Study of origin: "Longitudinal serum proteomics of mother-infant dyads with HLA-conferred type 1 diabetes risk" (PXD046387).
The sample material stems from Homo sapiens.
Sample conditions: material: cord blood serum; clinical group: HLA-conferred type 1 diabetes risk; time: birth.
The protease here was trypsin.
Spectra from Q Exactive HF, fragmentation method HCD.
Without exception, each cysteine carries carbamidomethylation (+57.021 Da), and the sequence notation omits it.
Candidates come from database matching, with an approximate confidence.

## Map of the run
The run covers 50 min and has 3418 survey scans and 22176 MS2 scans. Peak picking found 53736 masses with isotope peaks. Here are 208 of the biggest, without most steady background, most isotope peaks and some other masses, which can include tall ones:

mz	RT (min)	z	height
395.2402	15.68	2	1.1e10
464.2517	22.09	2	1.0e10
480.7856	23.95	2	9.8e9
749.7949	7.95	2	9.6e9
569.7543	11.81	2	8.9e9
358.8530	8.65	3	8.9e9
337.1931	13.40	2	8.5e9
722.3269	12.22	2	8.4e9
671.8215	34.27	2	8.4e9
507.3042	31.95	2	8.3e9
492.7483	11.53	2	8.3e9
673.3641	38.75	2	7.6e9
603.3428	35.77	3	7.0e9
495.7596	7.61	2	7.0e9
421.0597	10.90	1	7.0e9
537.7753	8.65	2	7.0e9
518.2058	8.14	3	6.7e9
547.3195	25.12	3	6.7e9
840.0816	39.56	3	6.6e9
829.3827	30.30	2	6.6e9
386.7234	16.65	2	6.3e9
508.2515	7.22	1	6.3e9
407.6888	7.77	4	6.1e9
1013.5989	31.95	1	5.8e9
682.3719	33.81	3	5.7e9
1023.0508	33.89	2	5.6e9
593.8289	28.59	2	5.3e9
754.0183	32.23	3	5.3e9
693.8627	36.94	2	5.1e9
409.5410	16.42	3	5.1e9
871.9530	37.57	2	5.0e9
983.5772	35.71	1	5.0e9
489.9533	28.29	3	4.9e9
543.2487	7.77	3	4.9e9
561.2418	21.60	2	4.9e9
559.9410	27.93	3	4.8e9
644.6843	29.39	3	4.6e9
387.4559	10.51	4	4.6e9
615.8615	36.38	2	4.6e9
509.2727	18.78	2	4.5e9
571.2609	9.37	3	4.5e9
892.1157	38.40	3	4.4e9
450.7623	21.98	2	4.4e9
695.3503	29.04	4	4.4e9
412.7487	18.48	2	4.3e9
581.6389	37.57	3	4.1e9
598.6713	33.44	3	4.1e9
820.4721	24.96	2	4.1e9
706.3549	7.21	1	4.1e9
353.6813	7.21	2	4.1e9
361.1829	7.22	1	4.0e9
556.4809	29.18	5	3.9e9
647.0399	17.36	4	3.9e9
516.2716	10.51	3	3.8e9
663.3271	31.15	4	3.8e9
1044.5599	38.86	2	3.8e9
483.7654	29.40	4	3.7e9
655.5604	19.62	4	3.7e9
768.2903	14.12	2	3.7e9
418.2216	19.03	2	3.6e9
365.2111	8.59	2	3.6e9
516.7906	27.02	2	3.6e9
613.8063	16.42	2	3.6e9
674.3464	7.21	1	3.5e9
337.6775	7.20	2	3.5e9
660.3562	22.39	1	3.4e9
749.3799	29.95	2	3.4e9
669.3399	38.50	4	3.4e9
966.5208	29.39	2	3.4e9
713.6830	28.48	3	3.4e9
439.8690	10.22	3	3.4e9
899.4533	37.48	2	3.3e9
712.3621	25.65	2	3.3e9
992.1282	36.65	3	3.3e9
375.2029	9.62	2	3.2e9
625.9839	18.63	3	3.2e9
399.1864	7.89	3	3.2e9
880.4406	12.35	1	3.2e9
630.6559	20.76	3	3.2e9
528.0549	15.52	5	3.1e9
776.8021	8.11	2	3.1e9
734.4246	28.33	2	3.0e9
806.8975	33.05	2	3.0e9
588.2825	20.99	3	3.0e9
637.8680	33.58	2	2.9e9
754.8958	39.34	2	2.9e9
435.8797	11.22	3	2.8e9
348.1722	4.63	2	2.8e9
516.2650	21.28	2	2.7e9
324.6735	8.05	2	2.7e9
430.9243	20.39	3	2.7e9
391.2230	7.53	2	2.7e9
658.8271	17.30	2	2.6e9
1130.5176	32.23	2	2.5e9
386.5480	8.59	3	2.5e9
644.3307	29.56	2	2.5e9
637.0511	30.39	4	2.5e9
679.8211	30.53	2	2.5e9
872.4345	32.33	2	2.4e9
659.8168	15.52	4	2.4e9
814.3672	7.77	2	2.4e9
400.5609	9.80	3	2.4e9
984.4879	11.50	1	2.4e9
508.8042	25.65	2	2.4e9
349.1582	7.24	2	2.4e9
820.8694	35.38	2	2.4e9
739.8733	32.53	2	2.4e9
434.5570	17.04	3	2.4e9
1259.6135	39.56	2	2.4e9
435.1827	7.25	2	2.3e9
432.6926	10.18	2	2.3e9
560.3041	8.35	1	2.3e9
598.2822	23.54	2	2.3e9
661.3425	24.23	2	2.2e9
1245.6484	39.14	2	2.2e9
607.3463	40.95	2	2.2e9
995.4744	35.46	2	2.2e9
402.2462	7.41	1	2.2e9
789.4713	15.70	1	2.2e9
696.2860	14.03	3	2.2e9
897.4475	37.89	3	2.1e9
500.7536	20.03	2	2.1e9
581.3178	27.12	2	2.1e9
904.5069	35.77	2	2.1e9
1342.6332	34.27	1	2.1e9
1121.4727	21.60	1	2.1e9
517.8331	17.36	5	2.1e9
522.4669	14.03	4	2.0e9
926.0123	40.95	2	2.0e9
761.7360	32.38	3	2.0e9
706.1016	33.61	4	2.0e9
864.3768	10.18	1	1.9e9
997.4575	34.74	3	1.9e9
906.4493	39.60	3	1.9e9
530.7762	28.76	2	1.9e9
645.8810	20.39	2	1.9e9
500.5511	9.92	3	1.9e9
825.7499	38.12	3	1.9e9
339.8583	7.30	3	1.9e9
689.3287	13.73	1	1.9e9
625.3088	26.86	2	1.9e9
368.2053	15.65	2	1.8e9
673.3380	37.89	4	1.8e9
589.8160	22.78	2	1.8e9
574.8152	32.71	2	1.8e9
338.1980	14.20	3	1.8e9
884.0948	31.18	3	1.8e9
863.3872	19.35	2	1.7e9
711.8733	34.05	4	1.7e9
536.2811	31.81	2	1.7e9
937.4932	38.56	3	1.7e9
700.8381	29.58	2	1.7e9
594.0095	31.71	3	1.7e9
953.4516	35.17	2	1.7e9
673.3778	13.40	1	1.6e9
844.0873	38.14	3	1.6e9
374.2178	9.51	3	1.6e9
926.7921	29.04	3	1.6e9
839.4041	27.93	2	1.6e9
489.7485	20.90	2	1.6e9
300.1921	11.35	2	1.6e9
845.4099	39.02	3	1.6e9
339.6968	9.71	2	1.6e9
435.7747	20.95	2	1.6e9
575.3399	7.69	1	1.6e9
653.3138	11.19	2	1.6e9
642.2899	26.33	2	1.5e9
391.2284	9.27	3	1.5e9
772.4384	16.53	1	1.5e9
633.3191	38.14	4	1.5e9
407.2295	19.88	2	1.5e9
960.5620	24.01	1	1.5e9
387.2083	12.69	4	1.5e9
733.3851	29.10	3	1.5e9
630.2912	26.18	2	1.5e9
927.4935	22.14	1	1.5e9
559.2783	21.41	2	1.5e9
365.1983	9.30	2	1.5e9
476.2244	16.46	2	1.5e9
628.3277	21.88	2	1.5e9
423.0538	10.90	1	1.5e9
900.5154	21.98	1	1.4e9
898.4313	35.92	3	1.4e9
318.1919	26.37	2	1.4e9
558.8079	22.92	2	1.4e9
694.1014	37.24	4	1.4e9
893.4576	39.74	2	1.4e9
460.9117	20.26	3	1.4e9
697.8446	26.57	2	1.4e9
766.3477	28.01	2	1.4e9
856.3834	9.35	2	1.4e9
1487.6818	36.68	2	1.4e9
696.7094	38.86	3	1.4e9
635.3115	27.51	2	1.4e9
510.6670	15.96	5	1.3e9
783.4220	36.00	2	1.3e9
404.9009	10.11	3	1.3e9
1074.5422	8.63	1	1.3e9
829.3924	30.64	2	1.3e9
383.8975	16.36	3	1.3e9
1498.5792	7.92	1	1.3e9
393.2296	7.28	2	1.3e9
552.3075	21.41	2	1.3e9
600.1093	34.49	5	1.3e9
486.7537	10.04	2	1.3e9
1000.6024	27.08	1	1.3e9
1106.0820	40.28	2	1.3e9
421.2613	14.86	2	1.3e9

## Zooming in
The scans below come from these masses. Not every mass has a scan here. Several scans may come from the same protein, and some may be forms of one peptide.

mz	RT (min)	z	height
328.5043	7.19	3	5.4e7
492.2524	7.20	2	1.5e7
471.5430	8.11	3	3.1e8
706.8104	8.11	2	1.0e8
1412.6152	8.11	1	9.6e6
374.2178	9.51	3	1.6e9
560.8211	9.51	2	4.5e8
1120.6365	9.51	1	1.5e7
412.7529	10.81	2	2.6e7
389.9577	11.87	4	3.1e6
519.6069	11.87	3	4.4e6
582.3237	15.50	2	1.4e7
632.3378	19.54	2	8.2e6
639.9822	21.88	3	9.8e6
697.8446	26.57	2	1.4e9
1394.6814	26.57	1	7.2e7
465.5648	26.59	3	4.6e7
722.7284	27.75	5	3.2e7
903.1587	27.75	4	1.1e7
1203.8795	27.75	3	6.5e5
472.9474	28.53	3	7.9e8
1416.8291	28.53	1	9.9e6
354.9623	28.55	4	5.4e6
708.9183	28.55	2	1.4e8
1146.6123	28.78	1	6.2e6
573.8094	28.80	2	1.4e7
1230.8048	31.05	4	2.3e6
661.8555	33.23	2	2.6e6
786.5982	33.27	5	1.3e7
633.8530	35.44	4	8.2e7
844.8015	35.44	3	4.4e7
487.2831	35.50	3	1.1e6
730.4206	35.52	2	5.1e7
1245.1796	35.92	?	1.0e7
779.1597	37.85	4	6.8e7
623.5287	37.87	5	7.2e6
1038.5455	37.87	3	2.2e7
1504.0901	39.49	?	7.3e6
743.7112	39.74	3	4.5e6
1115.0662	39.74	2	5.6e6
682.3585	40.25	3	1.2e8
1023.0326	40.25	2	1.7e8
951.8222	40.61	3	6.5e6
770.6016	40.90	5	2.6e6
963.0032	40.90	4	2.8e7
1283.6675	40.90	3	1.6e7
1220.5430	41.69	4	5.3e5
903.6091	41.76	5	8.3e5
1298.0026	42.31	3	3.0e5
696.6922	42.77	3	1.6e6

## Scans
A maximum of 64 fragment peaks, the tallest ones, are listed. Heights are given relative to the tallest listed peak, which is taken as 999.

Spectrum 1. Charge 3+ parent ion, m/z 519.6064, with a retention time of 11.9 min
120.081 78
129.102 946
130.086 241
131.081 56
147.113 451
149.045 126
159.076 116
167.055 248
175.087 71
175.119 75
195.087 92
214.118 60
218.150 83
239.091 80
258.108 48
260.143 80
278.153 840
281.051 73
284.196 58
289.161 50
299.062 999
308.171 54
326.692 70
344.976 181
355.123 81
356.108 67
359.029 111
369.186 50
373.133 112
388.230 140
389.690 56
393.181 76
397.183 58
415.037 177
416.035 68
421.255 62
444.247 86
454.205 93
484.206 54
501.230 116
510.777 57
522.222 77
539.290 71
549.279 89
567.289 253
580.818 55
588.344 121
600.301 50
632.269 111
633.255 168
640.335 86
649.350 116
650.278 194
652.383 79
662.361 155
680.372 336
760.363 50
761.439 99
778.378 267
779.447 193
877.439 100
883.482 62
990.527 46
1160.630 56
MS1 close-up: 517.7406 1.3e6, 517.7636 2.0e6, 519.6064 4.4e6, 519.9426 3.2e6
Ions assigned:
147.113  y1
278.153  y2
393.181  y3
522.222  y4
650.278  y5
778.378  y6
389.690  y6^2
877.439  y7
990.527  y8
1160.630  y10
580.818  y10^2
649.350  y11^2
159.076  b2
397.183  b4
454.205  b5
567.289  b6
680.372  b7
779.447  b8
640.335  b12^2
129.102  y1-H2O
130.086  y1-NH3
260.143  y2-H2O
632.269  y5-H2O
633.255  y5-NH3
760.363  y6-H2O
549.279  b6-H2O
662.361  b7-H2O
131.081  a2
369.186  a4
539.290  a6
195.087  internal HG
258.108  internal QE
284.196  internal GLL
308.171  internal HGL
355.123  internal QED-H2O
373.133  internal QED
421.255  internal HGLL
501.230  internal KQED
Likeliest peptide: TGTHGLLVKQEDMK
ID confidence: 99%

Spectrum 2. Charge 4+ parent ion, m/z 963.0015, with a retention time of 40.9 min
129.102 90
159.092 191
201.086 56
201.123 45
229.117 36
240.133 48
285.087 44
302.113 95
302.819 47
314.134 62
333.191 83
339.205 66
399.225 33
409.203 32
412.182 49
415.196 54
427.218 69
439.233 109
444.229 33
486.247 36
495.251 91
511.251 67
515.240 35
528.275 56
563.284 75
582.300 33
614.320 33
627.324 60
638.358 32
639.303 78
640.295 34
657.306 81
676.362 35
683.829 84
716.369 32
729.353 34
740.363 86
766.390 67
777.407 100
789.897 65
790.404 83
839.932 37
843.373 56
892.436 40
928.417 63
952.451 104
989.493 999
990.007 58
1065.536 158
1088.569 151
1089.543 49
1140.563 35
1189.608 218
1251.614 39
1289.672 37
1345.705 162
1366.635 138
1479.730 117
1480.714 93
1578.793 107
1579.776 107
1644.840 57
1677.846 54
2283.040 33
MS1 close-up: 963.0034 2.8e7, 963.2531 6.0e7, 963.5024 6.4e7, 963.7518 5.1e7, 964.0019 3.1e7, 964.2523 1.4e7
Ions assigned:
333.191  y2
563.284  y4
676.362  y5
777.407  y6
892.436  y7
989.493  y8
495.251  y8^2
1088.569  y9
1189.608  y10
1345.705  y12
1644.840  y15
439.233  b3
766.390  b6
952.451  b7
1065.536  b8
1251.614  b9
1366.635  b10
683.829  b10^2
1479.730  b11
740.363  b11^2
1578.793  b12
789.897  b12^2
1677.846  b13
129.102  y1-H2O
444.229  y3-H2O
486.247  y8-H2O^2
201.086  internal AE
201.123  internal VT
229.117  internal DL
302.113  internal WD
314.134  internal PDT
399.225  internal VAEV
415.196  internal IWD
427.218  internal PDTI
657.306  internal PDTITE
159.092  imm W
790.404  b12^2 13C
Likeliest peptide: KYFPETWIWDLVVVNSAGVAEVGVTVPDTITEWK
ID confidence: 99%

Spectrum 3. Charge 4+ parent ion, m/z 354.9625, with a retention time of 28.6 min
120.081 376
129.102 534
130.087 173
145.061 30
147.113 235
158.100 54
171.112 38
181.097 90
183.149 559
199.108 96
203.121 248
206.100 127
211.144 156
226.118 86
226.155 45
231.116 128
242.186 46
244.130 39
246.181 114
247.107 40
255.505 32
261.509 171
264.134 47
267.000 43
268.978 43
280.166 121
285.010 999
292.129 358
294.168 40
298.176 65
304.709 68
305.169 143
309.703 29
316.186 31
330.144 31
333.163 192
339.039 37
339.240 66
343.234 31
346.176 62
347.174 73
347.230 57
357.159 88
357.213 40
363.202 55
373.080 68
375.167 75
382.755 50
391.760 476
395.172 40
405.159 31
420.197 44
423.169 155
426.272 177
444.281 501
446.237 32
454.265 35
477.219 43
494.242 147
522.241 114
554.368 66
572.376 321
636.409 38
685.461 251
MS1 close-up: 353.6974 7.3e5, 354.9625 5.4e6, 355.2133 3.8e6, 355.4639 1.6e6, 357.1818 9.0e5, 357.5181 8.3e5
Ions assigned:
147.113  y1
246.181  y2
347.230  y3
444.281  y4
572.376  y5
685.461  y6
343.234  y6^2
391.760  y7^2
261.509  y7^3
231.116  b2
375.167  b4
522.241  b5
129.102  y1-H2O
130.087  y1-NH3
426.272  y4-H2O
554.368  y5-H2O
382.755  y7-H2O^2
357.159  b4-H2O
203.121  a2
347.174  a4
494.242  a5
145.061  internal SG
171.112  internal PT-CO
181.097  internal PT-H2O
183.149  internal IP-CO
199.108  internal PT
211.144  internal IP
226.118  internal VSG-H2O
226.155  internal KP
242.186  internal LK
244.130  internal VSG
280.166  internal PTV-H2O
292.129  internal SGF
298.176  internal PTV
339.240  internal PLK
636.409  internal PLKPTV
120.081  imm F
Likeliest peptide: MVSGFIPLKPTVK
ID confidence: 99%

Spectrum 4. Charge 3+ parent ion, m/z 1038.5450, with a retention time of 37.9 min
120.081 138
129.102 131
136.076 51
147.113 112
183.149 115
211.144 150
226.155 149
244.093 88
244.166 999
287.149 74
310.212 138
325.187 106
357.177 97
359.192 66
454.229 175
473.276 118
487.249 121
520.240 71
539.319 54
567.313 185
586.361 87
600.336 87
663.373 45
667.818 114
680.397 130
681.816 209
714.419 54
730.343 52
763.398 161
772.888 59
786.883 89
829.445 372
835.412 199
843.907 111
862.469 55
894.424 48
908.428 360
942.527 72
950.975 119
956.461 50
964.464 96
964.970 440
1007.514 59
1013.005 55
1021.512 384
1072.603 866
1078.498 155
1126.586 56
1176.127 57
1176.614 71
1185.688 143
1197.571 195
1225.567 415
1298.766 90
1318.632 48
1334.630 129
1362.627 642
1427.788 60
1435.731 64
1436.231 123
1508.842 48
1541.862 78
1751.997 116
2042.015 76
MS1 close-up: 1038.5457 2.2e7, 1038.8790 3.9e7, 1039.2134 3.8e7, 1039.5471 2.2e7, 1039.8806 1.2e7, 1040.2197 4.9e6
Ions assigned:
147.113  y1
244.166  y2
359.192  y3
487.249  y4
600.336  y5
763.398  y6
862.469  y7
1072.603  y9
1185.688  y10
1298.766  y11
1541.862  y13
1751.997  y15
835.412  b7
964.464  b8
1078.498  b9
1225.567  b10
1362.627  b11
681.816  b11^2
730.343  b12^2
786.883  b13^2
843.907  b14^2
908.428  b15^2
964.970  b16^2
2042.015  b17
1021.512  b17^2
1126.586  b19^2
1435.731  b24^2
129.102  y1-H2O
226.155  y2-H2O
287.149  b2-NH3
956.461  b16-NH3^2
1013.005  b17-NH3^2
1197.571  a10
1334.630  a11
183.149  internal PL-CO
211.144  internal PL
244.093  internal EN
310.212  internal PLV
325.187  internal PLN
357.177  internal LNE
454.229  internal PLNE
473.276  internal PLVY
520.240  internal YIQD
567.313  internal PLNEL
586.361  internal PLVYI
680.397  internal PLNELI
714.419  internal PLVYIQ
120.081  imm F
136.076  imm Y
1436.231  b24^2 13C
Likeliest peptide: FRVVSMDENFHPLNELIPLVYIQDPK
ID confidence: 99%

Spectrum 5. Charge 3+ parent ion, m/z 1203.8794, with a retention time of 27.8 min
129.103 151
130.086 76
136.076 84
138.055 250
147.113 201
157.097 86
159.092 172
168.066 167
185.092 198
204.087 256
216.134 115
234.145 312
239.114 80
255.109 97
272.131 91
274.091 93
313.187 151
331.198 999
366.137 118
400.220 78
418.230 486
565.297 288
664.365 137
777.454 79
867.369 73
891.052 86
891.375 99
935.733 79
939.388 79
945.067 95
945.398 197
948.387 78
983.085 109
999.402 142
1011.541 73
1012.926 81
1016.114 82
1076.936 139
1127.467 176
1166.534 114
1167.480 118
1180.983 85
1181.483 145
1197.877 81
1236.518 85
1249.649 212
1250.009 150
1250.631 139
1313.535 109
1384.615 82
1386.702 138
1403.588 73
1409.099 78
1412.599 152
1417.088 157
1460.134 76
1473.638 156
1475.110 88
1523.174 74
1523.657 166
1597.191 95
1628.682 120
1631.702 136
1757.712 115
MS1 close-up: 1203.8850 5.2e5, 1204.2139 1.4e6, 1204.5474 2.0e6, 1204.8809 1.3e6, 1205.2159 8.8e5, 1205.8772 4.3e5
Ions assigned:
147.113  y1
234.145  y2
331.198  y3
418.230  y4
565.297  y5
664.365  y6
777.454  y7
1011.541  y9
1249.649  y11
1386.702  y12
272.131  b2
999.402  b8
1127.467  b9
1313.535  b10
1412.599  b11
1628.682  b13
1757.712  b14
1076.936  b17^2
1180.983  b19^2
1417.088  b23^2
1473.638  b24^2
1523.174  b25^2
129.103  y1-H2O
130.086  y1-NH3
216.134  y2-H2O
313.187  y3-H2O
157.097  y3-H2O^2
400.220  y4-H2O
255.109  b2-NH3
939.388  b15-NH3^2
1631.702  b27-NH3^2
1384.615  a11
1197.877  prec-H2O^3
185.092  internal SP
239.114  internal HT
136.076  imm Y
159.092  imm W
1181.483  b19^2 13C
Likeliest peptide: DRSPCYGYQWVSEEHEEAHHTAYLVFSPSK
ID confidence: 99%

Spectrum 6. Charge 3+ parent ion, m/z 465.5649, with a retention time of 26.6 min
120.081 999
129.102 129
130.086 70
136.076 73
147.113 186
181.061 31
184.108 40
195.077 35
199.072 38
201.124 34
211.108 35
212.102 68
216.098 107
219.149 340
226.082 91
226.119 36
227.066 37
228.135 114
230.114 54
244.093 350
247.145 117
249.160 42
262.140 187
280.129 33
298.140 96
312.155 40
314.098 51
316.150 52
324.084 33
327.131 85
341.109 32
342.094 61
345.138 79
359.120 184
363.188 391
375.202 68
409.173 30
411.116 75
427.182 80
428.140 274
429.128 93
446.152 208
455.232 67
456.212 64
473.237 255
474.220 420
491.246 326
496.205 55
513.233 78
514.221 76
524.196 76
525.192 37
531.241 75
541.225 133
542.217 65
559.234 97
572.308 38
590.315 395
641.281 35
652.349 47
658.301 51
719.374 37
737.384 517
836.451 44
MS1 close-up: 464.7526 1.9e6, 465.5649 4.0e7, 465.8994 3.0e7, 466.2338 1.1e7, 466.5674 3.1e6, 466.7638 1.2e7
Ions assigned:
147.113  y1
262.140  y2
363.188  y3
491.246  y4
590.315  y5
737.384  y6
836.451  y7
244.093  b2
359.120  b3
446.152  b4
559.234  b5
658.301  b6
129.102  y1-H2O
130.086  y1-NH3
473.237  y4-H2O
474.220  y4-NH3
572.308  y5-H2O
719.374  y6-H2O
226.082  b2-H2O
227.066  b2-NH3
341.109  b3-H2O
342.094  b3-NH3
428.140  b4-H2O
429.128  b4-NH3
541.225  b5-H2O
641.281  b6-NH3
216.098  a2
531.241  a5
201.124  internal SL
212.102  internal QT-H2O
219.149  internal VF-CO
228.135  internal VQ
230.114  internal QT
247.145  internal VF
298.140  internal DSL-H2O
316.150  internal DSL
327.131  internal QTD-H2O
345.138  internal QTD
375.202  internal FVQ
120.081  imm F
Likeliest peptide: NEDSLVFVQTDK
ID confidence: 99%

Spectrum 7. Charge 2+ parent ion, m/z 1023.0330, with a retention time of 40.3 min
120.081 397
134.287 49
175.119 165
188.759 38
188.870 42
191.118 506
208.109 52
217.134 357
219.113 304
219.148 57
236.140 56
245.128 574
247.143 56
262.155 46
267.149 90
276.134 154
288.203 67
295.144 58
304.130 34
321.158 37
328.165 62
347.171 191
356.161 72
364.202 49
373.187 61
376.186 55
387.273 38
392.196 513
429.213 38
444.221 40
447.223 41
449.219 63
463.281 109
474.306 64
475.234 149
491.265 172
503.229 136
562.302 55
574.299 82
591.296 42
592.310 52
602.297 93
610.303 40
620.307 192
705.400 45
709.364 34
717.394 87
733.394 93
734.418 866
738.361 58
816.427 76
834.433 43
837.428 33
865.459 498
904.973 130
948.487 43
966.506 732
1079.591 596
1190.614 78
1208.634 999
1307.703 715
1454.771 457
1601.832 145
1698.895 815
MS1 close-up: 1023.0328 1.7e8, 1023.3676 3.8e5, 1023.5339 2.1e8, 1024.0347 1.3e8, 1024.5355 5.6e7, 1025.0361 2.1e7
Ions assigned:
175.119  y1
288.203  y2
387.273  y3
474.306  y4
734.418  y6
865.459  y7
966.506  y8
1079.591  y9
1208.634  y10
1307.703  y11
1454.771  y12
1601.832  y13
1698.895  y14
219.113  b2
347.171  b3
444.221  b4
591.296  b5
738.361  b6
837.428  b7
717.394  y6-NH3
1190.614  y10-H2O
904.973  y15-H2O^2
191.118  a2
217.134  internal PF-CO
219.148  internal FV-CO
245.128  internal PF
247.143  internal FV
267.149  internal FF-CO
276.134  internal FQ
295.144  internal FF
373.187  internal FQP
376.186  internal FVE
392.196  internal PFF
447.223  internal PYSV
491.265  internal PFFV
620.307  internal PFFVE
733.394  internal PFFVEL
120.081  imm F
Likeliest peptide: AFQPFFVELTMPYSVIR
ID confidence: 99%

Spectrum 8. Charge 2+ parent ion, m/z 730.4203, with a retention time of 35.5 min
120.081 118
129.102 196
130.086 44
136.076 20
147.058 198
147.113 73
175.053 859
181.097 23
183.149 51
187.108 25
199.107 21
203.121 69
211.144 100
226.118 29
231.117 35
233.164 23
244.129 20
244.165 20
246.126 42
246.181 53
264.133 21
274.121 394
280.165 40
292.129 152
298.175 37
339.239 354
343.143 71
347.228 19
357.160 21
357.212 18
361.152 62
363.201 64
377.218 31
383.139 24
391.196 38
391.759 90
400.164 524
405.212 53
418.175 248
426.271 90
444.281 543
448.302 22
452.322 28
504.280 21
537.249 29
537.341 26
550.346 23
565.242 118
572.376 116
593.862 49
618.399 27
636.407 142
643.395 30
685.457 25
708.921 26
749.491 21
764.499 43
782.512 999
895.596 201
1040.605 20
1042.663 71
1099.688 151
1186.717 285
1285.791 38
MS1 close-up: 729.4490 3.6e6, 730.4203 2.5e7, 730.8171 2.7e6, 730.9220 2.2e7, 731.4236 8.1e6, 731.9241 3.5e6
Against scan 3, the neutral mass is about 43.01 Da heavier. The peaks in common include that scan's y1, y2, y3, y4, y5, y6 and y7^2. Shifted by that mass: scan 3's b2 to 274.121, b4 to 418.175, b5 to 565.242.
Ions assigned:
147.113  y1
246.181  y2
347.228  y3
444.281  y4
572.376  y5
685.457  y6
782.512  y7
391.759  y7^2
895.596  y8
448.302  y8^2
1042.663  y9
1099.688  y10
550.346  y10^2
1186.717  y11
593.862  y11^2
1285.791  y12
643.395  y12^2
175.053  b1
274.121  b2
361.152  b3
418.175  b4
565.242  b5
129.102  y1-H2O
130.086  y1-NH3
426.271  y4-H2O
764.499  y7-H2O
343.143  b3-H2O
400.164  b4-H2O
147.058  a1
246.126  a2
537.249  a5
181.097  internal PT-H2O
183.149  internal IP-CO
187.108  internal VS
199.107  internal PT
211.144  internal IP
226.118  internal VSG-H2O
244.129  internal VSG
280.165  internal PTV-H2O
292.129  internal SGF
298.175  internal PTV
339.239  internal PLK
391.196  internal VSGF
405.212  internal SGFI
452.322  internal IPLK
537.341  internal PLKPT
636.407  internal PLKPTV
120.081  imm F
Likeliest peptide: (carb)-MVSGFIPLKPTVK
ID confidence: 90%

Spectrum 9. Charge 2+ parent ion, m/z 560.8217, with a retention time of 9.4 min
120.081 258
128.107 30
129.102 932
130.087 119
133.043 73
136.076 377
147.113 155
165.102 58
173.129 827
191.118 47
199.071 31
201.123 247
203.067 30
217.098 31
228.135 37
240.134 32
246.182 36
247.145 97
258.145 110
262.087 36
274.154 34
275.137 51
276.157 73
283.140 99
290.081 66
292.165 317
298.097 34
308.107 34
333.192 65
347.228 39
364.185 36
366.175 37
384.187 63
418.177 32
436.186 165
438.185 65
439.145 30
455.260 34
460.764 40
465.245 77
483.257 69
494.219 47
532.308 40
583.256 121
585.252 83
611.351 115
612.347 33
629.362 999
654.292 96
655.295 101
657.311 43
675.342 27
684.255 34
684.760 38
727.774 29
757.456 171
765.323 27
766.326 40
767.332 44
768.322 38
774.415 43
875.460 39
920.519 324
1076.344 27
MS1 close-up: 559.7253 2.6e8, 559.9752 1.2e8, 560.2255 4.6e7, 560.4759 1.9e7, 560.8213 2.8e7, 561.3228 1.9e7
Ions assigned:
147.113  y1
246.182  y2
347.228  y3
532.308  y5
629.362  y6
757.456  y7
920.519  y8
460.764  y8^2
201.123  b2
364.185  b3
774.415  b7
875.460  b8
129.102  y1-H2O
130.087  y1-NH3
258.145  y5-NH3^2
611.351  y6-H2O
173.129  a2
283.140  internal PGQ
292.165  internal YK
384.187  internal PGQT
483.257  internal PGQTV
136.076  imm Y
Likeliest peptide: SIYKPGQTVK
ID confidence: 99%

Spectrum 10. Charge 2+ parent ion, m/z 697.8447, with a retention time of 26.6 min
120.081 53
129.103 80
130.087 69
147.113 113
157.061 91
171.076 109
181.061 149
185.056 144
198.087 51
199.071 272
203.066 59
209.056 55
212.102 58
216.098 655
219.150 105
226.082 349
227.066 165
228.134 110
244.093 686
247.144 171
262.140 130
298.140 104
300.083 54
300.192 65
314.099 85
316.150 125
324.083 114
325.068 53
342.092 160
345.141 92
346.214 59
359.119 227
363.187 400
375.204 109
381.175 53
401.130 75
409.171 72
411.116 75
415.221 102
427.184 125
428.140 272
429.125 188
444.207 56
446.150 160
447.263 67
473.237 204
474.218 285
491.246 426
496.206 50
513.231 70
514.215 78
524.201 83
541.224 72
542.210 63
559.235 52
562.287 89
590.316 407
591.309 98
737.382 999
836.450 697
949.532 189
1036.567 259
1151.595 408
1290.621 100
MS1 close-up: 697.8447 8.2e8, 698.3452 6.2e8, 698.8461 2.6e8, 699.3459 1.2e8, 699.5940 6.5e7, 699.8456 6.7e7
Same neutral mass as scan 6, at another charge and at about the same time. Shared peaks include that scan's b5, y1, y2, y3, y4, y5, y6 and y7.
Ions assigned:
147.113  y1
262.140  y2
363.187  y3
491.246  y4
590.316  y5
737.382  y6
836.450  y7
949.532  y8
1036.567  y9
1151.595  y10
244.093  b2
359.119  b3
446.150  b4
559.235  b5
129.103  y1-H2O
130.087  y1-NH3
473.237  y4-H2O
474.218  y4-NH3
226.082  b2-H2O
227.066  b2-NH3
342.092  b3-NH3
428.140  b4-H2O
429.125  b4-NH3
541.224  b5-H2O
542.210  b5-NH3
216.098  a2
185.056  internal DS-H2O
203.066  internal DS
219.150  internal VF-CO
228.134  internal VQ
247.144  internal VF
298.140  internal DSL-H2O
300.192  internal SLV
316.150  internal DSL
345.141  internal QTD
346.214  internal VFV
375.204  internal FVQ
415.221  internal DSLV
444.207  internal VQTD
447.263  internal SLVF
120.081  imm F
Likeliest peptide: NEDSLVFVQTDK
ID confidence: 99%

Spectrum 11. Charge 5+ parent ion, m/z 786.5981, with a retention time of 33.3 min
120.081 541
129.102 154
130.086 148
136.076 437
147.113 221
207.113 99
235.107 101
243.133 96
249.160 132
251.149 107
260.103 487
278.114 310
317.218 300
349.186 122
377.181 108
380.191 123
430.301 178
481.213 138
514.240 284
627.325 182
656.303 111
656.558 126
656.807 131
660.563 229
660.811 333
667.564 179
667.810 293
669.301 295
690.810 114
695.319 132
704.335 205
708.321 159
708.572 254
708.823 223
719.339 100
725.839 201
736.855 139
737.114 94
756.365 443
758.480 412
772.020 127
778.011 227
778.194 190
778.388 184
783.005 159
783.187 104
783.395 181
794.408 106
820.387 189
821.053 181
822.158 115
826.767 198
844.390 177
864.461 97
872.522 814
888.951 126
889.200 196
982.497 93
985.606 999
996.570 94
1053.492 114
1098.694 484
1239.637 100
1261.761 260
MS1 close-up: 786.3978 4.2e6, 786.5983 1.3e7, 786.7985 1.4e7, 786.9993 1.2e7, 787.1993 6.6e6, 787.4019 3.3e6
Ions assigned: no assignments
Likeliest peptide: no confident match

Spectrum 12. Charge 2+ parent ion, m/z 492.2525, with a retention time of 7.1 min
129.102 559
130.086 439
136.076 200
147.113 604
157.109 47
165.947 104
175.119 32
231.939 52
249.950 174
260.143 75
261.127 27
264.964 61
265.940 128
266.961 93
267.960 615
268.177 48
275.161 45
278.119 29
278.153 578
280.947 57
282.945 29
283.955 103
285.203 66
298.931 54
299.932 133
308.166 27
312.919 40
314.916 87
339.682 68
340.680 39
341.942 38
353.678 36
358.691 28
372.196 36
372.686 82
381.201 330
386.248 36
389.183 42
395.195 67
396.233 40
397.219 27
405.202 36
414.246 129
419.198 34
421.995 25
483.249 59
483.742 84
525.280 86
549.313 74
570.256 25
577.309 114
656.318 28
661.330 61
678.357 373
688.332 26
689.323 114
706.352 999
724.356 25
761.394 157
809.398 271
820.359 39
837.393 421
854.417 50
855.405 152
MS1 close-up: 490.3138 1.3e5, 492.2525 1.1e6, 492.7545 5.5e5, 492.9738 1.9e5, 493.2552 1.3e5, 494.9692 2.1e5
Ions assigned:
147.113  y1
278.153  y2
570.256  y4
285.203  b2
414.246  b3
577.309  b4
706.352  b5
353.678  b5^2
837.393  b6
419.198  b6^2
129.102  y1-H2O
130.086  y1-NH3
260.143  y2-H2O
261.127  y2-NH3
389.183  y3-H2O
268.177  b2-NH3
396.233  b3-H2O
397.219  b3-NH3
689.323  b5-NH3
820.359  b6-NH3
386.248  a3
549.313  a4
678.357  a5
809.398  a6
483.249  prec-H2O^2
483.742  prec-NH3^2
136.076  imm Y
Likeliest peptide: RKEYEMK
ID confidence: 99%

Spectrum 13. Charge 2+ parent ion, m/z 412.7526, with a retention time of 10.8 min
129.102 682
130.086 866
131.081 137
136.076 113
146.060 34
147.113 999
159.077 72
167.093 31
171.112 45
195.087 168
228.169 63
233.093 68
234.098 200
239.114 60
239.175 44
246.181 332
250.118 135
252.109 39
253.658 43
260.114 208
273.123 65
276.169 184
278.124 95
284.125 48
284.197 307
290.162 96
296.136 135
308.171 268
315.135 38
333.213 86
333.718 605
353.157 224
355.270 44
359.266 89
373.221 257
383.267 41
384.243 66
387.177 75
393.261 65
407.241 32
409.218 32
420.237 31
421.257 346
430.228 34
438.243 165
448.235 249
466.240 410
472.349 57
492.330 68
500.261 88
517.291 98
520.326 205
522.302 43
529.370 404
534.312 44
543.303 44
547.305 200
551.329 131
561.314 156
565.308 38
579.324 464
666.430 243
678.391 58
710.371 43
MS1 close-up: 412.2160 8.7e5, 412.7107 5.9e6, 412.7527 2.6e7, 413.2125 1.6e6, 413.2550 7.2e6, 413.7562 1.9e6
Ions assigned:
147.113  y1
246.181  y2
359.266  y3
472.349  y4
529.370  y5
666.430  y6
333.718  y6^2
384.243  y7^2
159.077  b2
296.136  b3
353.157  b4
466.240  b5
579.324  b6
678.391  b7
129.102  y1-H2O
130.086  y1-NH3
228.169  y2-H2O
278.124  b3-H2O
561.314  b6-H2O
131.081  a2
438.243  a5
551.329  a6
167.093  internal HG-CO
171.112  internal GL
195.087  internal HG
239.114  internal TH
284.197  internal GLL
308.171  internal HGL
383.267  internal GLLV
409.218  internal THGL
421.257  internal HGLL
Likeliest peptide: GTHGLLVK
ID confidence: 99%

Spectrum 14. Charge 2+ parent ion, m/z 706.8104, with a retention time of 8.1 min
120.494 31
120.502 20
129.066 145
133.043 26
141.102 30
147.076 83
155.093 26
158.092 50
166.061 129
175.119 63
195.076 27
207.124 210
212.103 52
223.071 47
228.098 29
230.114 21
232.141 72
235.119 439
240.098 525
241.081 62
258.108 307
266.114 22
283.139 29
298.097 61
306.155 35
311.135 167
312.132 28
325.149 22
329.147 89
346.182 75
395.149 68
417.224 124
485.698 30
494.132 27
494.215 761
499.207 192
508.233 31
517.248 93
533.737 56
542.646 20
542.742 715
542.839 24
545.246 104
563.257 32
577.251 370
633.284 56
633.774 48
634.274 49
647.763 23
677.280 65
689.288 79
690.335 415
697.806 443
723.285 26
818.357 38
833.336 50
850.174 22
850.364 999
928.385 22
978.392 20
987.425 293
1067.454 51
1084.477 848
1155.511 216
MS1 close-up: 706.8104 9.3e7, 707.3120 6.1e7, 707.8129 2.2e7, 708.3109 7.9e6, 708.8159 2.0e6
Ions assigned:
175.119  y1
232.141  y2
346.182  y3
417.224  y4
577.251  y5
690.335  y6
850.364  y7
987.425  y8
494.215  y8^2
1084.477  y9
542.742  y9^2
1155.511  y10
258.108  b2
329.147  b3
563.257  b5
723.285  b6
158.092  y1-NH3
833.336  y7-NH3
485.698  y8-NH3^2
633.774  y11-NH3^2
240.098  b2-H2O
241.081  b2-NH3
311.135  b3-H2O
545.246  b5-H2O
818.357  b7-H2O
978.392  b8-H2O
230.114  a2
697.806  prec-H2O^2
207.124  internal PH-CO
235.119  internal PH
298.097  internal HC
306.155  internal APH
395.149  internal PHC
508.233  internal PHCI
133.043  imm C(cam)
634.274  y11-NH3^2 13C
Likeliest peptide: EQAPHCICANGR
ID confidence: 99%

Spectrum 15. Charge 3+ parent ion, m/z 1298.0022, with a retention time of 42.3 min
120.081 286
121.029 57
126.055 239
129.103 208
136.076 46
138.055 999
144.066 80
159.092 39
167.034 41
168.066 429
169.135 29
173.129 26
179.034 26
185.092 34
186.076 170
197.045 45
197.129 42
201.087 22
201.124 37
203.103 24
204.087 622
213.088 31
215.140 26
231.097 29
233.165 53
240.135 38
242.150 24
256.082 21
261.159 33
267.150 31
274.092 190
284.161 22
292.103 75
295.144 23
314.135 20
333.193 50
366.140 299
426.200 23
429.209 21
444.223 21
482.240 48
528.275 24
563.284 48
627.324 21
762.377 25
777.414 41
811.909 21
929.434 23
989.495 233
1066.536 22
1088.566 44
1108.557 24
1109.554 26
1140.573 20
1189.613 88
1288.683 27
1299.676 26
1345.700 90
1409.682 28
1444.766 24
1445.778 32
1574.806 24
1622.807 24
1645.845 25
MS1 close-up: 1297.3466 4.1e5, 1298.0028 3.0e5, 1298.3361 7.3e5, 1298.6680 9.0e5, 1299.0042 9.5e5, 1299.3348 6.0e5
Ions assigned:
333.193  y2
563.284  y4
777.414  y6
989.495  y8
1088.566  y9
1189.613  y10
1288.683  y11
1345.700  y12
1444.766  y13
482.240  b3
1108.557  b8
129.103  y1-H2O
444.223  y3-H2O
1066.536  b18-NH3^2
314.135  internal PDT
120.081  imm F
136.076  imm Y
159.092  imm W
1109.554  b8 13C
1445.778  y13 13C
Likeliest peptide: K(carb)YFPETWIWDLVVVNSAGVAEVGVTVPDTITEWK
ID confidence: 40%
Next best: anything else, probability 60%

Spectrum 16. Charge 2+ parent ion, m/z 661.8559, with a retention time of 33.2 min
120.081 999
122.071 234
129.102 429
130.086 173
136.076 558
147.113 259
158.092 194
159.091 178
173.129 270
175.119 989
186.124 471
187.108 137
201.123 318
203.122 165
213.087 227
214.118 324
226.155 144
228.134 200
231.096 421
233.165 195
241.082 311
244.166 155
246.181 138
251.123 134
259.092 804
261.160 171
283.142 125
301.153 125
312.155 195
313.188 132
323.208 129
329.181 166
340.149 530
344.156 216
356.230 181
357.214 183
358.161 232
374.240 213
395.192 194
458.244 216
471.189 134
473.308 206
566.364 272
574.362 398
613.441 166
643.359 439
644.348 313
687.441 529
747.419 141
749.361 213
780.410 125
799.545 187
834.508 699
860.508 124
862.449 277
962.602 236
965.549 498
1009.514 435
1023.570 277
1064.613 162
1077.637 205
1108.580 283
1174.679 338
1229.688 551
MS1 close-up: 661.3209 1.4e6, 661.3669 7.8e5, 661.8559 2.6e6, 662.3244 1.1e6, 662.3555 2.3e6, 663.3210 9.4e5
Ions assigned:
147.113  y1
246.181  y2
374.240  y3
473.308  y4
687.441  y6
834.508  y7
965.549  y8
1064.613  y9
259.092  b2
358.161  b3
749.361  b6
129.102  y1-H2O
130.086  y1-NH3
356.230  y3-H2O
357.214  y3-NH3
241.082  b2-H2O
340.149  b3-H2O
471.189  b4-H2O
231.096  a2
329.181  internal TVQ
120.081  imm F
Likeliest peptide: EEVMFLTVQVK
ID confidence: 99%

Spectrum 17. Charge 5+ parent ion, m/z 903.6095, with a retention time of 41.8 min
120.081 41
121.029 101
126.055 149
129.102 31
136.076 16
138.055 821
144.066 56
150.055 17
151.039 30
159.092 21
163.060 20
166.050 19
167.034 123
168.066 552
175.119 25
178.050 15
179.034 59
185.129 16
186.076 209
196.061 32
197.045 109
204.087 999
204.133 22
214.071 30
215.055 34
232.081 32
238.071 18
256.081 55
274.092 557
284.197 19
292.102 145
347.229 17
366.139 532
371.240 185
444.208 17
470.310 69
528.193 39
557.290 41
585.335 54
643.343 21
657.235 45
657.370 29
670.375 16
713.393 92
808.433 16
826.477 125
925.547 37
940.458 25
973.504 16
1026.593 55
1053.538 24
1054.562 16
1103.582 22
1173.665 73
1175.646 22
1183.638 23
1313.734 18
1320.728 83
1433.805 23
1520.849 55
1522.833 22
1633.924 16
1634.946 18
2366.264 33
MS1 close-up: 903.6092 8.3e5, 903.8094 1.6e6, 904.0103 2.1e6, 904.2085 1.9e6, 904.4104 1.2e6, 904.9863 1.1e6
Ions assigned: no assignments
Likeliest peptide: no confident match

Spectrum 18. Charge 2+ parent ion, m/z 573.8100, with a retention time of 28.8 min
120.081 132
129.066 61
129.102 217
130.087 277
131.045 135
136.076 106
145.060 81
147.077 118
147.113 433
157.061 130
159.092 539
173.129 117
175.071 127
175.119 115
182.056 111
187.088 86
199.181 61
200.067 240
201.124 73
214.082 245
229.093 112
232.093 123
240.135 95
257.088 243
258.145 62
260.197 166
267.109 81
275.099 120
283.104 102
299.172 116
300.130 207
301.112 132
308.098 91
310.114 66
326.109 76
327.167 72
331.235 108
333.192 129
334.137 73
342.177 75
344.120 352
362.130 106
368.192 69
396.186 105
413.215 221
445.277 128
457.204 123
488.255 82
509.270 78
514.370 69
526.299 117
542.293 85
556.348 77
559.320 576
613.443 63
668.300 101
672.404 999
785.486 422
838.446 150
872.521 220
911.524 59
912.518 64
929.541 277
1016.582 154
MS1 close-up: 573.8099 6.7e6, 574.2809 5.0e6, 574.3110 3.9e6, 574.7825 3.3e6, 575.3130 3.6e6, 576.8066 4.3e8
Ions assigned:
147.113  y1
260.197  y2
331.235  y3
445.277  y4
559.320  y5
672.404  y6
785.486  y7
872.521  y8
929.541  y9
1016.582  y10
131.045  b1
275.099  b3
362.130  b4
129.102  y1-H2O
130.087  y1-NH3
542.293  y5-NH3
911.524  y9-H2O
912.518  y9-NH3
200.067  b2-H2O
257.088  b3-H2O
344.120  b4-H2O
457.204  b5-H2O
334.137  a4
145.060  internal SG
173.129  internal SL-CO
201.124  internal SL
214.082  internal SGS-H2O
229.093  internal NN
232.093  internal SGS
240.135  internal GSL-H2O
258.145  internal GSL
299.172  internal NAI
300.130  internal NNA
342.177  internal LNN
413.215  internal LNNA
Likeliest peptide: (carb)-SSGSLLNNAIK
ID confidence: 90%

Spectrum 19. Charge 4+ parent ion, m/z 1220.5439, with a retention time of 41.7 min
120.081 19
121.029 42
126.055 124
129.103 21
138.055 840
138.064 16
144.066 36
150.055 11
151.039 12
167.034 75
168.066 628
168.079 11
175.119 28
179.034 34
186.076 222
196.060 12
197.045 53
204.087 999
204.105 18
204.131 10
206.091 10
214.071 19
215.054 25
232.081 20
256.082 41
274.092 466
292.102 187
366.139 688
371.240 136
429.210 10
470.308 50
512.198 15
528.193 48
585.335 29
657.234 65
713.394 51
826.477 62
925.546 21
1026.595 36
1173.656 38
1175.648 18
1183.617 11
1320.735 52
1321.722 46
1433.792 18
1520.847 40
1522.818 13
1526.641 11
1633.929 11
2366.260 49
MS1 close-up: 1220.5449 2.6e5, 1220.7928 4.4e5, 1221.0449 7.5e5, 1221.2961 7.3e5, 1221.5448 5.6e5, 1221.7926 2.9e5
Ions assigned: no assignments
Likeliest peptide: unidentified

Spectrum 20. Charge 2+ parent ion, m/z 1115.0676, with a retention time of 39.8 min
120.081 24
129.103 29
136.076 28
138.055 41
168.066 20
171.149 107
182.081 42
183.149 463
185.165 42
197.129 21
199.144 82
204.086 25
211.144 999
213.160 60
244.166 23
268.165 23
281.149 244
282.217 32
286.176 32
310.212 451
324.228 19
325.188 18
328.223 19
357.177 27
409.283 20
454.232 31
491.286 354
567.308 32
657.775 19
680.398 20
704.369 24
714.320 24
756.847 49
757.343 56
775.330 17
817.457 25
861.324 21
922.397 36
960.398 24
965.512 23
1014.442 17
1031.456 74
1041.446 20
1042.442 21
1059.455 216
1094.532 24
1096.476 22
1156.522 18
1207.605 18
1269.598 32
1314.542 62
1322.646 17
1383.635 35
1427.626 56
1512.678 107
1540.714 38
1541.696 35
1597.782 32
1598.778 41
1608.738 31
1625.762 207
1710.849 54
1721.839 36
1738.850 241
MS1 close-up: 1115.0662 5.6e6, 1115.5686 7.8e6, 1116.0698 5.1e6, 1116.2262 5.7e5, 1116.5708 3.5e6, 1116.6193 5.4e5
Ions assigned:
182.081  y1
281.149  y2
491.286  y4
199.144  b2
286.176  b3
775.330  b7
922.397  b8
1059.455  b9
1269.598  b11
1383.635  b12
1512.678  b13
756.847  b13^2
1625.762  b14
1738.850  b15
268.165  b3-H2O
1041.446  b9-H2O
1608.738  b14-NH3
171.149  a2
1031.456  a9
1710.849  a15
310.212  internal PLV
324.228  internal LIP
325.188  internal PLN
357.177  internal LNE
454.232  internal PLNE
680.398  internal PLNELI
120.081  imm F
136.076  imm Y
757.343  b13^2 13C
1042.442  b9-H2O 13C
Likeliest peptide: VVSMDENFHPLNELIPLVY
ID confidence: 99%

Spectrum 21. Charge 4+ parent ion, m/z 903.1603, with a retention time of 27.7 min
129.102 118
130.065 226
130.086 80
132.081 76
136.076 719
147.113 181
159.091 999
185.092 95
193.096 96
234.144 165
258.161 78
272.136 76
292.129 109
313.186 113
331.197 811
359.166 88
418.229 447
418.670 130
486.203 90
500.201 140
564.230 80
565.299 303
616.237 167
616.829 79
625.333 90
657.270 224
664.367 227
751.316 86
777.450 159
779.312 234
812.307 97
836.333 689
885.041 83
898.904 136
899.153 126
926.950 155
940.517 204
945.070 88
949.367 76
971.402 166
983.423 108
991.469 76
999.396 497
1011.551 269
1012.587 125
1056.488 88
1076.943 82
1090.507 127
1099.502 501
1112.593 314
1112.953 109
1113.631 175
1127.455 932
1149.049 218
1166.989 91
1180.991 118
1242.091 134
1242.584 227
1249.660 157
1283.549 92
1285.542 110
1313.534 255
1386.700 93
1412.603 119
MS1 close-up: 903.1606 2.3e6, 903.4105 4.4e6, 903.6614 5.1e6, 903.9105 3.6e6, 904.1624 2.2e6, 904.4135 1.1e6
The same neutral mass as scan 5, in a different charge state and at about the same time. Recurring here: scan 5's y3, y4, y5, y6, y7, y9, y11 and y12.
Ions assigned:
147.113  y1
234.144  y2
331.197  y3
418.229  y4
565.299  y5
664.367  y6
777.450  y7
940.517  y8
1011.551  y9
1112.593  y10
1249.660  y11
625.333  y11^2
1386.700  y12
926.950  y16^2
991.469  y17^2
1099.502  y19^2
1149.049  y20^2
1242.091  y21^2
272.136  b2
359.166  b3
779.312  b6
836.333  b7
418.670  b7^2
999.396  b8
500.201  b8^2
1127.455  b9
564.230  b9^2
1313.534  b10
657.270  b10^2
1412.603  b11
1076.943  b17^2
1180.991  b19^2
945.070  b23^3
129.102  y1-H2O
130.086  y1-NH3
313.186  y3-H2O
1090.507  y19-H2O^2
751.316  a6
971.402  a8
1285.542  a10
898.904  prec-NH3^4
185.092  internal SP
292.129  internal YQ
136.076  imm Y
159.091  imm W
899.153  prec-NH3^4 13C
1242.584  y21^2 13C
Likeliest peptide: DRSPCYGYQWVSEEHEEAHHTAYLVFSPSK
ID confidence: 99%

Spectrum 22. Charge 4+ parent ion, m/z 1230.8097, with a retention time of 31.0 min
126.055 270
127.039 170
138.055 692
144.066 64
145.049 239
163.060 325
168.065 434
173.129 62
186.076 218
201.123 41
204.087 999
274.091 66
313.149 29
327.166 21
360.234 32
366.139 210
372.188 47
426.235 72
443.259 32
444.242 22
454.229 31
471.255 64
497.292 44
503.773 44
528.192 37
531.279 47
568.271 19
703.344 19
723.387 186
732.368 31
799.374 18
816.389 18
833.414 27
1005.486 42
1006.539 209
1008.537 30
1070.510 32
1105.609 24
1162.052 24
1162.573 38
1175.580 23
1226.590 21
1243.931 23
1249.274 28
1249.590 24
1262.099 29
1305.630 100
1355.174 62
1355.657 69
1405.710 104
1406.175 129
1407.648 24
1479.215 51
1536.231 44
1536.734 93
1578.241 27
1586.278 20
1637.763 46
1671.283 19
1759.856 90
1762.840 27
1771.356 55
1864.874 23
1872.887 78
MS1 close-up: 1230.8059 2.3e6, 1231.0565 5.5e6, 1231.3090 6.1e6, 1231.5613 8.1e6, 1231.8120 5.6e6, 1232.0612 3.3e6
Ions assigned:
360.234  y3
497.292  y4
723.387  y6
1006.539  y9
503.773  y9^2
1105.609  y10
1005.486  y18^2
1226.590  y22^2
1262.099  y23^2
1305.630  y24^2
1479.215  y27^2
1536.231  y28^2
201.123  b2
372.188  b4
471.255  b5
732.368  b7
833.414  b8
454.229  b5-NH3
568.271  b6-NH3
816.389  b8-NH3
173.129  a2
443.259  a5
138.055  HexNAc fragment oxonium
144.066  HexNAc fragment oxonium
168.065  HexNAc-2H2O oxonium
186.076  HexNAc-H2O oxonium
204.087  HexNAc oxonium
366.139  HexHexNAc oxonium
528.192  Hex2HexNAc oxonium
1771.356  Y0^2
1872.887  Y1^2
1536.734  y28^2 13C
Likeliest peptide: SLGNVNFTVSAEALESQELCGTEVPSVPEHGRK carrying about 1378 Da of N-glycan of unsettled composition
ID confidence: 90%

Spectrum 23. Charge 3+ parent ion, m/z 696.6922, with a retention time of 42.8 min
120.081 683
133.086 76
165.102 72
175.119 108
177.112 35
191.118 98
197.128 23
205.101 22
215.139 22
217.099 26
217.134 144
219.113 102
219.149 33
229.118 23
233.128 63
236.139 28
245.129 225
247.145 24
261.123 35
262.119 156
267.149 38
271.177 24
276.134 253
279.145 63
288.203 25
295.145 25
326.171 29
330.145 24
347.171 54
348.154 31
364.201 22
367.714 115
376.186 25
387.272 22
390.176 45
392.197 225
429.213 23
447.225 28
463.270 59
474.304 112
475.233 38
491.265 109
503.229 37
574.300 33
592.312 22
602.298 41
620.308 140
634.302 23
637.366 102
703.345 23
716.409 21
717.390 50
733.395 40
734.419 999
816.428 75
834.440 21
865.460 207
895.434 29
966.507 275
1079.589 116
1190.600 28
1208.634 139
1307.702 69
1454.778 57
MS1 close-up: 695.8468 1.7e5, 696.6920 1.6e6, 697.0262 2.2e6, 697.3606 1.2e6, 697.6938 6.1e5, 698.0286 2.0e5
Against scan 7, the neutral mass is about 43.00 Da heavier. Recurring here: scan 7's y4, y6, y7, y8, y9, y10, y11 and y12. Moved by the same mass: that scan's b2 to 262.119, b3 to 390.176, b5 to 634.302.
Ions assigned:
175.119  y1
288.203  y2
387.272  y3
474.304  y4
637.366  y5
734.419  y6
367.714  y6^2
865.460  y7
966.507  y8
1079.589  y9
1208.634  y10
1307.702  y11
1454.778  y12
262.119  b2
390.176  b3
634.302  b5
271.177  y2-NH3
716.409  y6-H2O
717.390  y6-NH3
197.128  internal LT-H2O
215.139  internal LT
217.134  internal PF-CO
219.149  internal FV-CO
229.118  internal VE
233.128  internal PY-CO
245.129  internal PF
247.145  internal FV
261.123  internal PY
267.149  internal FF-CO
276.134  internal FQ
295.145  internal FF
330.145  internal PYS-H2O
348.154  internal PYS
376.186  internal FVE
392.197  internal PFF
447.225  internal PYSV
491.265  internal PFFV
620.308  internal PFFVE
733.395  internal PFFVEL
120.081  imm F
Likeliest peptide: (carb)-AFQPFFVELTMPYSVIR
ID confidence: 75%
Next best: anything else, probability 25%

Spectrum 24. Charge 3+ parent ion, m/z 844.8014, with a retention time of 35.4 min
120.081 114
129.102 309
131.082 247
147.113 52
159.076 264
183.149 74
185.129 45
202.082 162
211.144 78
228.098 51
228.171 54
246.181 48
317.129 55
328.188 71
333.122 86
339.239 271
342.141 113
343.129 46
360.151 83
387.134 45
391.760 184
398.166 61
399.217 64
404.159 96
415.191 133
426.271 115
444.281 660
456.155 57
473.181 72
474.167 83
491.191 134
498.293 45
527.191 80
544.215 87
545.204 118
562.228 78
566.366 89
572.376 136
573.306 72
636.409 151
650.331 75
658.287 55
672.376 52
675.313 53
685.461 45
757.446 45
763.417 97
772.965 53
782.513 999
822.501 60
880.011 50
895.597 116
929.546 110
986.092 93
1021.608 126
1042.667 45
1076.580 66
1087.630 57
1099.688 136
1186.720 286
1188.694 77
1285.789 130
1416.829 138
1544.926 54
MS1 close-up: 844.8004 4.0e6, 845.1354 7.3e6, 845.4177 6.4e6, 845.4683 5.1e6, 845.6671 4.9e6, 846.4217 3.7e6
Against scan 3, the neutral mass is about 1115.56 Da heavier. Recurring here: scan 3's y1, y2, y4, y5, y6 and y7^2.
Ions assigned:
147.113  y1
246.181  y2
444.281  y4
572.376  y5
685.461  y6
782.513  y7
391.760  y7^2
895.597  y8
1042.667  y9
1099.688  y10
1186.720  y11
1285.789  y12
1416.829  y13
1544.926  y14
772.965  y14^2
822.501  y15^2
880.011  y16^2
929.546  y17^2
986.092  y18^2
1021.608  y19^2
159.076  b2
360.151  b4
491.191  b5
562.228  b6
675.313  b7
129.102  y1-H2O
228.171  y2-H2O
426.271  y4-H2O
228.098  b3-H2O
342.141  b4-H2O
343.129  b4-NH3
473.181  b5-H2O
474.167  b5-NH3
544.215  b6-H2O
545.204  b6-NH3
658.287  b7-NH3
131.082  a2
183.149  internal IP-CO
185.129  internal AI
202.082  internal SN
211.144  internal IP
317.129  internal NMA
328.188  internal IVD
333.122  internal SNM
339.239  internal PLK
404.159  internal ASNM
636.409  internal PLKPTV
120.081  imm F
Likeliest peptide: SASNMAIVDVKMVSGFIPLKPTVK
ID confidence: 99%

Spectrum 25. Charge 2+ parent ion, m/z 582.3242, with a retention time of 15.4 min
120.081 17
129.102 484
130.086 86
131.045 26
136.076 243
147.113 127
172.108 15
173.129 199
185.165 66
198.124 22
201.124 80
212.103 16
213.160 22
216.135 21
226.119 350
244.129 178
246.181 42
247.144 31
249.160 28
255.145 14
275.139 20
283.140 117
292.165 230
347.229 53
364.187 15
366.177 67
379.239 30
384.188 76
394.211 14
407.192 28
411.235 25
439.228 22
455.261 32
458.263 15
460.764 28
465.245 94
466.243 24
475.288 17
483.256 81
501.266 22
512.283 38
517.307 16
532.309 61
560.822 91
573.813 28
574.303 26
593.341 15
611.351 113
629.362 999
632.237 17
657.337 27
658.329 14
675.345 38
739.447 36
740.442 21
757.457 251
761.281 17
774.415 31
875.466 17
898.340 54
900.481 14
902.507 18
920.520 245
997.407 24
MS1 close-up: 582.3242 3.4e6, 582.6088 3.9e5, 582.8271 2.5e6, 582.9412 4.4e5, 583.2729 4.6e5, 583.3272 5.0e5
Compared with scan 9, this peptide measures about 43.01 Da heavier. The peaks in common include that scan's y1, y2, y3, y5, y6, y7, y8 and y8^2. Shifted by that mass: that scan's b2 to 244.129, b3 to 407.192.
Ions assigned:
147.113  y1
246.181  y2
347.229  y3
475.288  y4
532.309  y5
629.362  y6
757.457  y7
920.520  y8
460.764  y8^2
517.307  y9^2
131.045  b1
244.129  b2
407.192  b3
129.102  y1-H2O
130.086  y1-NH3
458.263  y4-NH3
611.351  y6-H2O
739.447  y7-H2O
902.507  y8-H2O
226.119  b2-H2O
216.135  a2
573.813  prec-NH3^2
173.129  internal TV-CO
201.124  internal TV
283.140  internal PGQ
292.165  internal YK
384.188  internal PGQT
411.235  internal KPGQ
483.256  internal PGQTV
136.076  imm Y
Likeliest peptide: (carb)-SIYKPGQTVK
ID confidence: 90%

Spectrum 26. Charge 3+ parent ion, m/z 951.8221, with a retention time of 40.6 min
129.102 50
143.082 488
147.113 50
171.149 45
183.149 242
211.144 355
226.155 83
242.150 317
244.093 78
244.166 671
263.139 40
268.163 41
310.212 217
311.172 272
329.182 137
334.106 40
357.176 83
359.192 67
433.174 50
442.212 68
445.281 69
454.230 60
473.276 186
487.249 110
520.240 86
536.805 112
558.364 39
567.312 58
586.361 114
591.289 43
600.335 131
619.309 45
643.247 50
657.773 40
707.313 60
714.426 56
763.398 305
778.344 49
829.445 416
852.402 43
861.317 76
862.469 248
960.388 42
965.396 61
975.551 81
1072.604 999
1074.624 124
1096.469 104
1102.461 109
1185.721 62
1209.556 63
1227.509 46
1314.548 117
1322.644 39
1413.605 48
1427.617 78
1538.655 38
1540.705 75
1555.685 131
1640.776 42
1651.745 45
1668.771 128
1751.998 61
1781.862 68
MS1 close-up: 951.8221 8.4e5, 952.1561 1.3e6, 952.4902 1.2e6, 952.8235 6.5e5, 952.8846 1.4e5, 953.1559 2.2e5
Relative to scan 4, this peptide measures about 260.17 Da lighter. Shared peaks include scan 4's y2, y3, y4, y5, y6, y7, y9 and y15. Shifted by that mass, divided by the ion's charge: that scan's b10 to 965.396 (b8 here), b11 to 1102.461 (b9 here), b15^2 to 778.344 (b13^2 here), b17 to 1781.862 (b15 here).
Ions assigned:
147.113  y1
244.166  y2
359.192  y3
487.249  y4
600.335  y5
763.398  y6
862.469  y7
975.551  y8
1072.604  y9
536.805  y9^2
1751.998  y15
143.082  b1
242.150  b2
329.182  b3
965.396  b8
1102.461  b9
1555.685  b13
778.344  b13^2
1668.771  b14
1781.862  b15
129.102  y1-H2O
226.155  y2-H2O
311.172  b3-H2O
442.212  b4-H2O
1538.655  b13-NH3
1651.745  b14-NH3
1640.776  a14
183.149  internal PL-CO
211.144  internal PL
244.093  internal EN
263.139  internal VY
310.212  internal PLV
334.106  internal SMD
357.176  internal LNE
433.174  internal VSMD
454.230  internal PLNE
473.276  internal PLVY
520.240  internal YIQD
567.312  internal PLNEL
586.361  internal PLVYI
Likeliest peptide: (carb)-VVSMDENFHPLNELIPLVYIQDPK
ID confidence: 85%
Next best: anything else, probability 15%

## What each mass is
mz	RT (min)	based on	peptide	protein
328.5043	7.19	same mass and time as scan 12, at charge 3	RKEYEMK	A2M (or a close relative)
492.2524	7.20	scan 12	RKEYEMK	A2M (or a close relative)
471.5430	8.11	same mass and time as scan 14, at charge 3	EQAPHCICANGR	A2M
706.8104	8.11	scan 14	EQAPHCICANGR	A2M
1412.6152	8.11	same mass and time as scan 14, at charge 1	EQAPHCICANGR	A2M
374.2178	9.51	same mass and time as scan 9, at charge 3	SIYKPGQTVK	A2M
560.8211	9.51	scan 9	SIYKPGQTVK	A2M
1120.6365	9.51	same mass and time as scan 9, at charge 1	SIYKPGQTVK	A2M
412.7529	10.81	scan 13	GTHGLLVK	A2M
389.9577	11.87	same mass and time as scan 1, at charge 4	TGTHGLLVKQEDMK	A2M
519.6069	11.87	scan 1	TGTHGLLVKQEDMK	A2M
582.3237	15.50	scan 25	(carb)-SIYKPGQTVK	A2M
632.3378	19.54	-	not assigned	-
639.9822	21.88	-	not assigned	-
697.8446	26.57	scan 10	NEDSLVFVQTDK	A2M
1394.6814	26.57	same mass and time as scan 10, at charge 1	NEDSLVFVQTDK	A2M
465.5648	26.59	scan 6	NEDSLVFVQTDK	A2M
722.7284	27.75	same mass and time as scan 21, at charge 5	DRSPCYGYQWVSEEHEEAHHTAYLVFSPSK	A2M
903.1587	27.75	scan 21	DRSPCYGYQWVSEEHEEAHHTAYLVFSPSK	A2M
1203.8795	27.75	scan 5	DRSPCYGYQWVSEEHEEAHHTAYLVFSPSK	A2M
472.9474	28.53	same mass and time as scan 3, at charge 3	MVSGFIPLKPTVK	A2M (or a close relative)
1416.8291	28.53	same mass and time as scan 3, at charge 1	MVSGFIPLKPTVK	A2M (or a close relative)
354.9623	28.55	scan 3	MVSGFIPLKPTVK	A2M (or a close relative)
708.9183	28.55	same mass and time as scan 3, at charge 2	MVSGFIPLKPTVK	A2M (or a close relative)
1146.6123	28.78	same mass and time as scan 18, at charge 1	(carb)-SSGSLLNNAIK	A2M (or a close relative)
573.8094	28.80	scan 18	(carb)-SSGSLLNNAIK	A2M (or a close relative)
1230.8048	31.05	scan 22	SLGNVNFTVSAEALESQELCGTEVPSVPEHGRK with an N-glycan of about 1378 Da, composition not settled	A2M
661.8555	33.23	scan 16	EEVMFLTVQVK	A2M
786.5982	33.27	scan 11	not assigned	-
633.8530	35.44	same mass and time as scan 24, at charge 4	SASNMAIVDVKMVSGFIPLKPTVK	A2M
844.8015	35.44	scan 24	SASNMAIVDVKMVSGFIPLKPTVK	A2M
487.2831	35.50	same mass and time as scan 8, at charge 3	(carb)-MVSGFIPLKPTVK	A2M (or a close relative)
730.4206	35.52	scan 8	(carb)-MVSGFIPLKPTVK	A2M (or a close relative)
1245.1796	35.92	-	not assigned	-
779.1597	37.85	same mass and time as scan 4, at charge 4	FRVVSMDENFHPLNELIPLVYIQDPK	A2M
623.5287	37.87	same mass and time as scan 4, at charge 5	FRVVSMDENFHPLNELIPLVYIQDPK	A2M
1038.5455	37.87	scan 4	FRVVSMDENFHPLNELIPLVYIQDPK	A2M
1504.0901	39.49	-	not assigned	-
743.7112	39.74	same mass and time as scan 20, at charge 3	VVSMDENFHPLNELIPLVY	A2M
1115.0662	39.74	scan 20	VVSMDENFHPLNELIPLVY	A2M
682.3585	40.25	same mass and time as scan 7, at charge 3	AFQPFFVELTMPYSVIR	A2M (or a close relative)
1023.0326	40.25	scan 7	AFQPFFVELTMPYSVIR	A2M (or a close relative)
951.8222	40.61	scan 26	(carb)-VVSMDENFHPLNELIPLVYIQDPK	A2M
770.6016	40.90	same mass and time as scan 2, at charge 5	KYFPETWIWDLVVVNSAGVAEVGVTVPDTITEWK	A2M
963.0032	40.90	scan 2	KYFPETWIWDLVVVNSAGVAEVGVTVPDTITEWK	A2M
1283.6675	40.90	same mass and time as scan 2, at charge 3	KYFPETWIWDLVVVNSAGVAEVGVTVPDTITEWK	A2M
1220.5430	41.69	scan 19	not assigned	-
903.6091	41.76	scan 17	not assigned	-
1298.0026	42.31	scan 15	K(carb)YFPETWIWDLVVVNSAGVAEVGVTVPDTITEWK (only a guess)	A2M, if the peptide is right
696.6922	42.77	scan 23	(carb)-AFQPFFVELTMPYSVIR (uncertain)	A2M (or a close relative), if the peptide is right

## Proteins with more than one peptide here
- Scans 1, 2, 3, 4, 5, 6, 7, 8, 9, 10, 12, 13, 14, 16, 18, 20, 21, 22, 24, 25 and 26: 17 peptides of Alpha-2-macroglobulin (A2M, P01023). These scans cover residues 98-108, 124-171, 313-319, 427-456, 508-521, 733-766, 788-804, 842-853, 864-896, 1082-1092 and 1374-1397 of its 1474 residues. 4 of the peptides could also come from a close relative. Scans 15 and 23 may belong here too.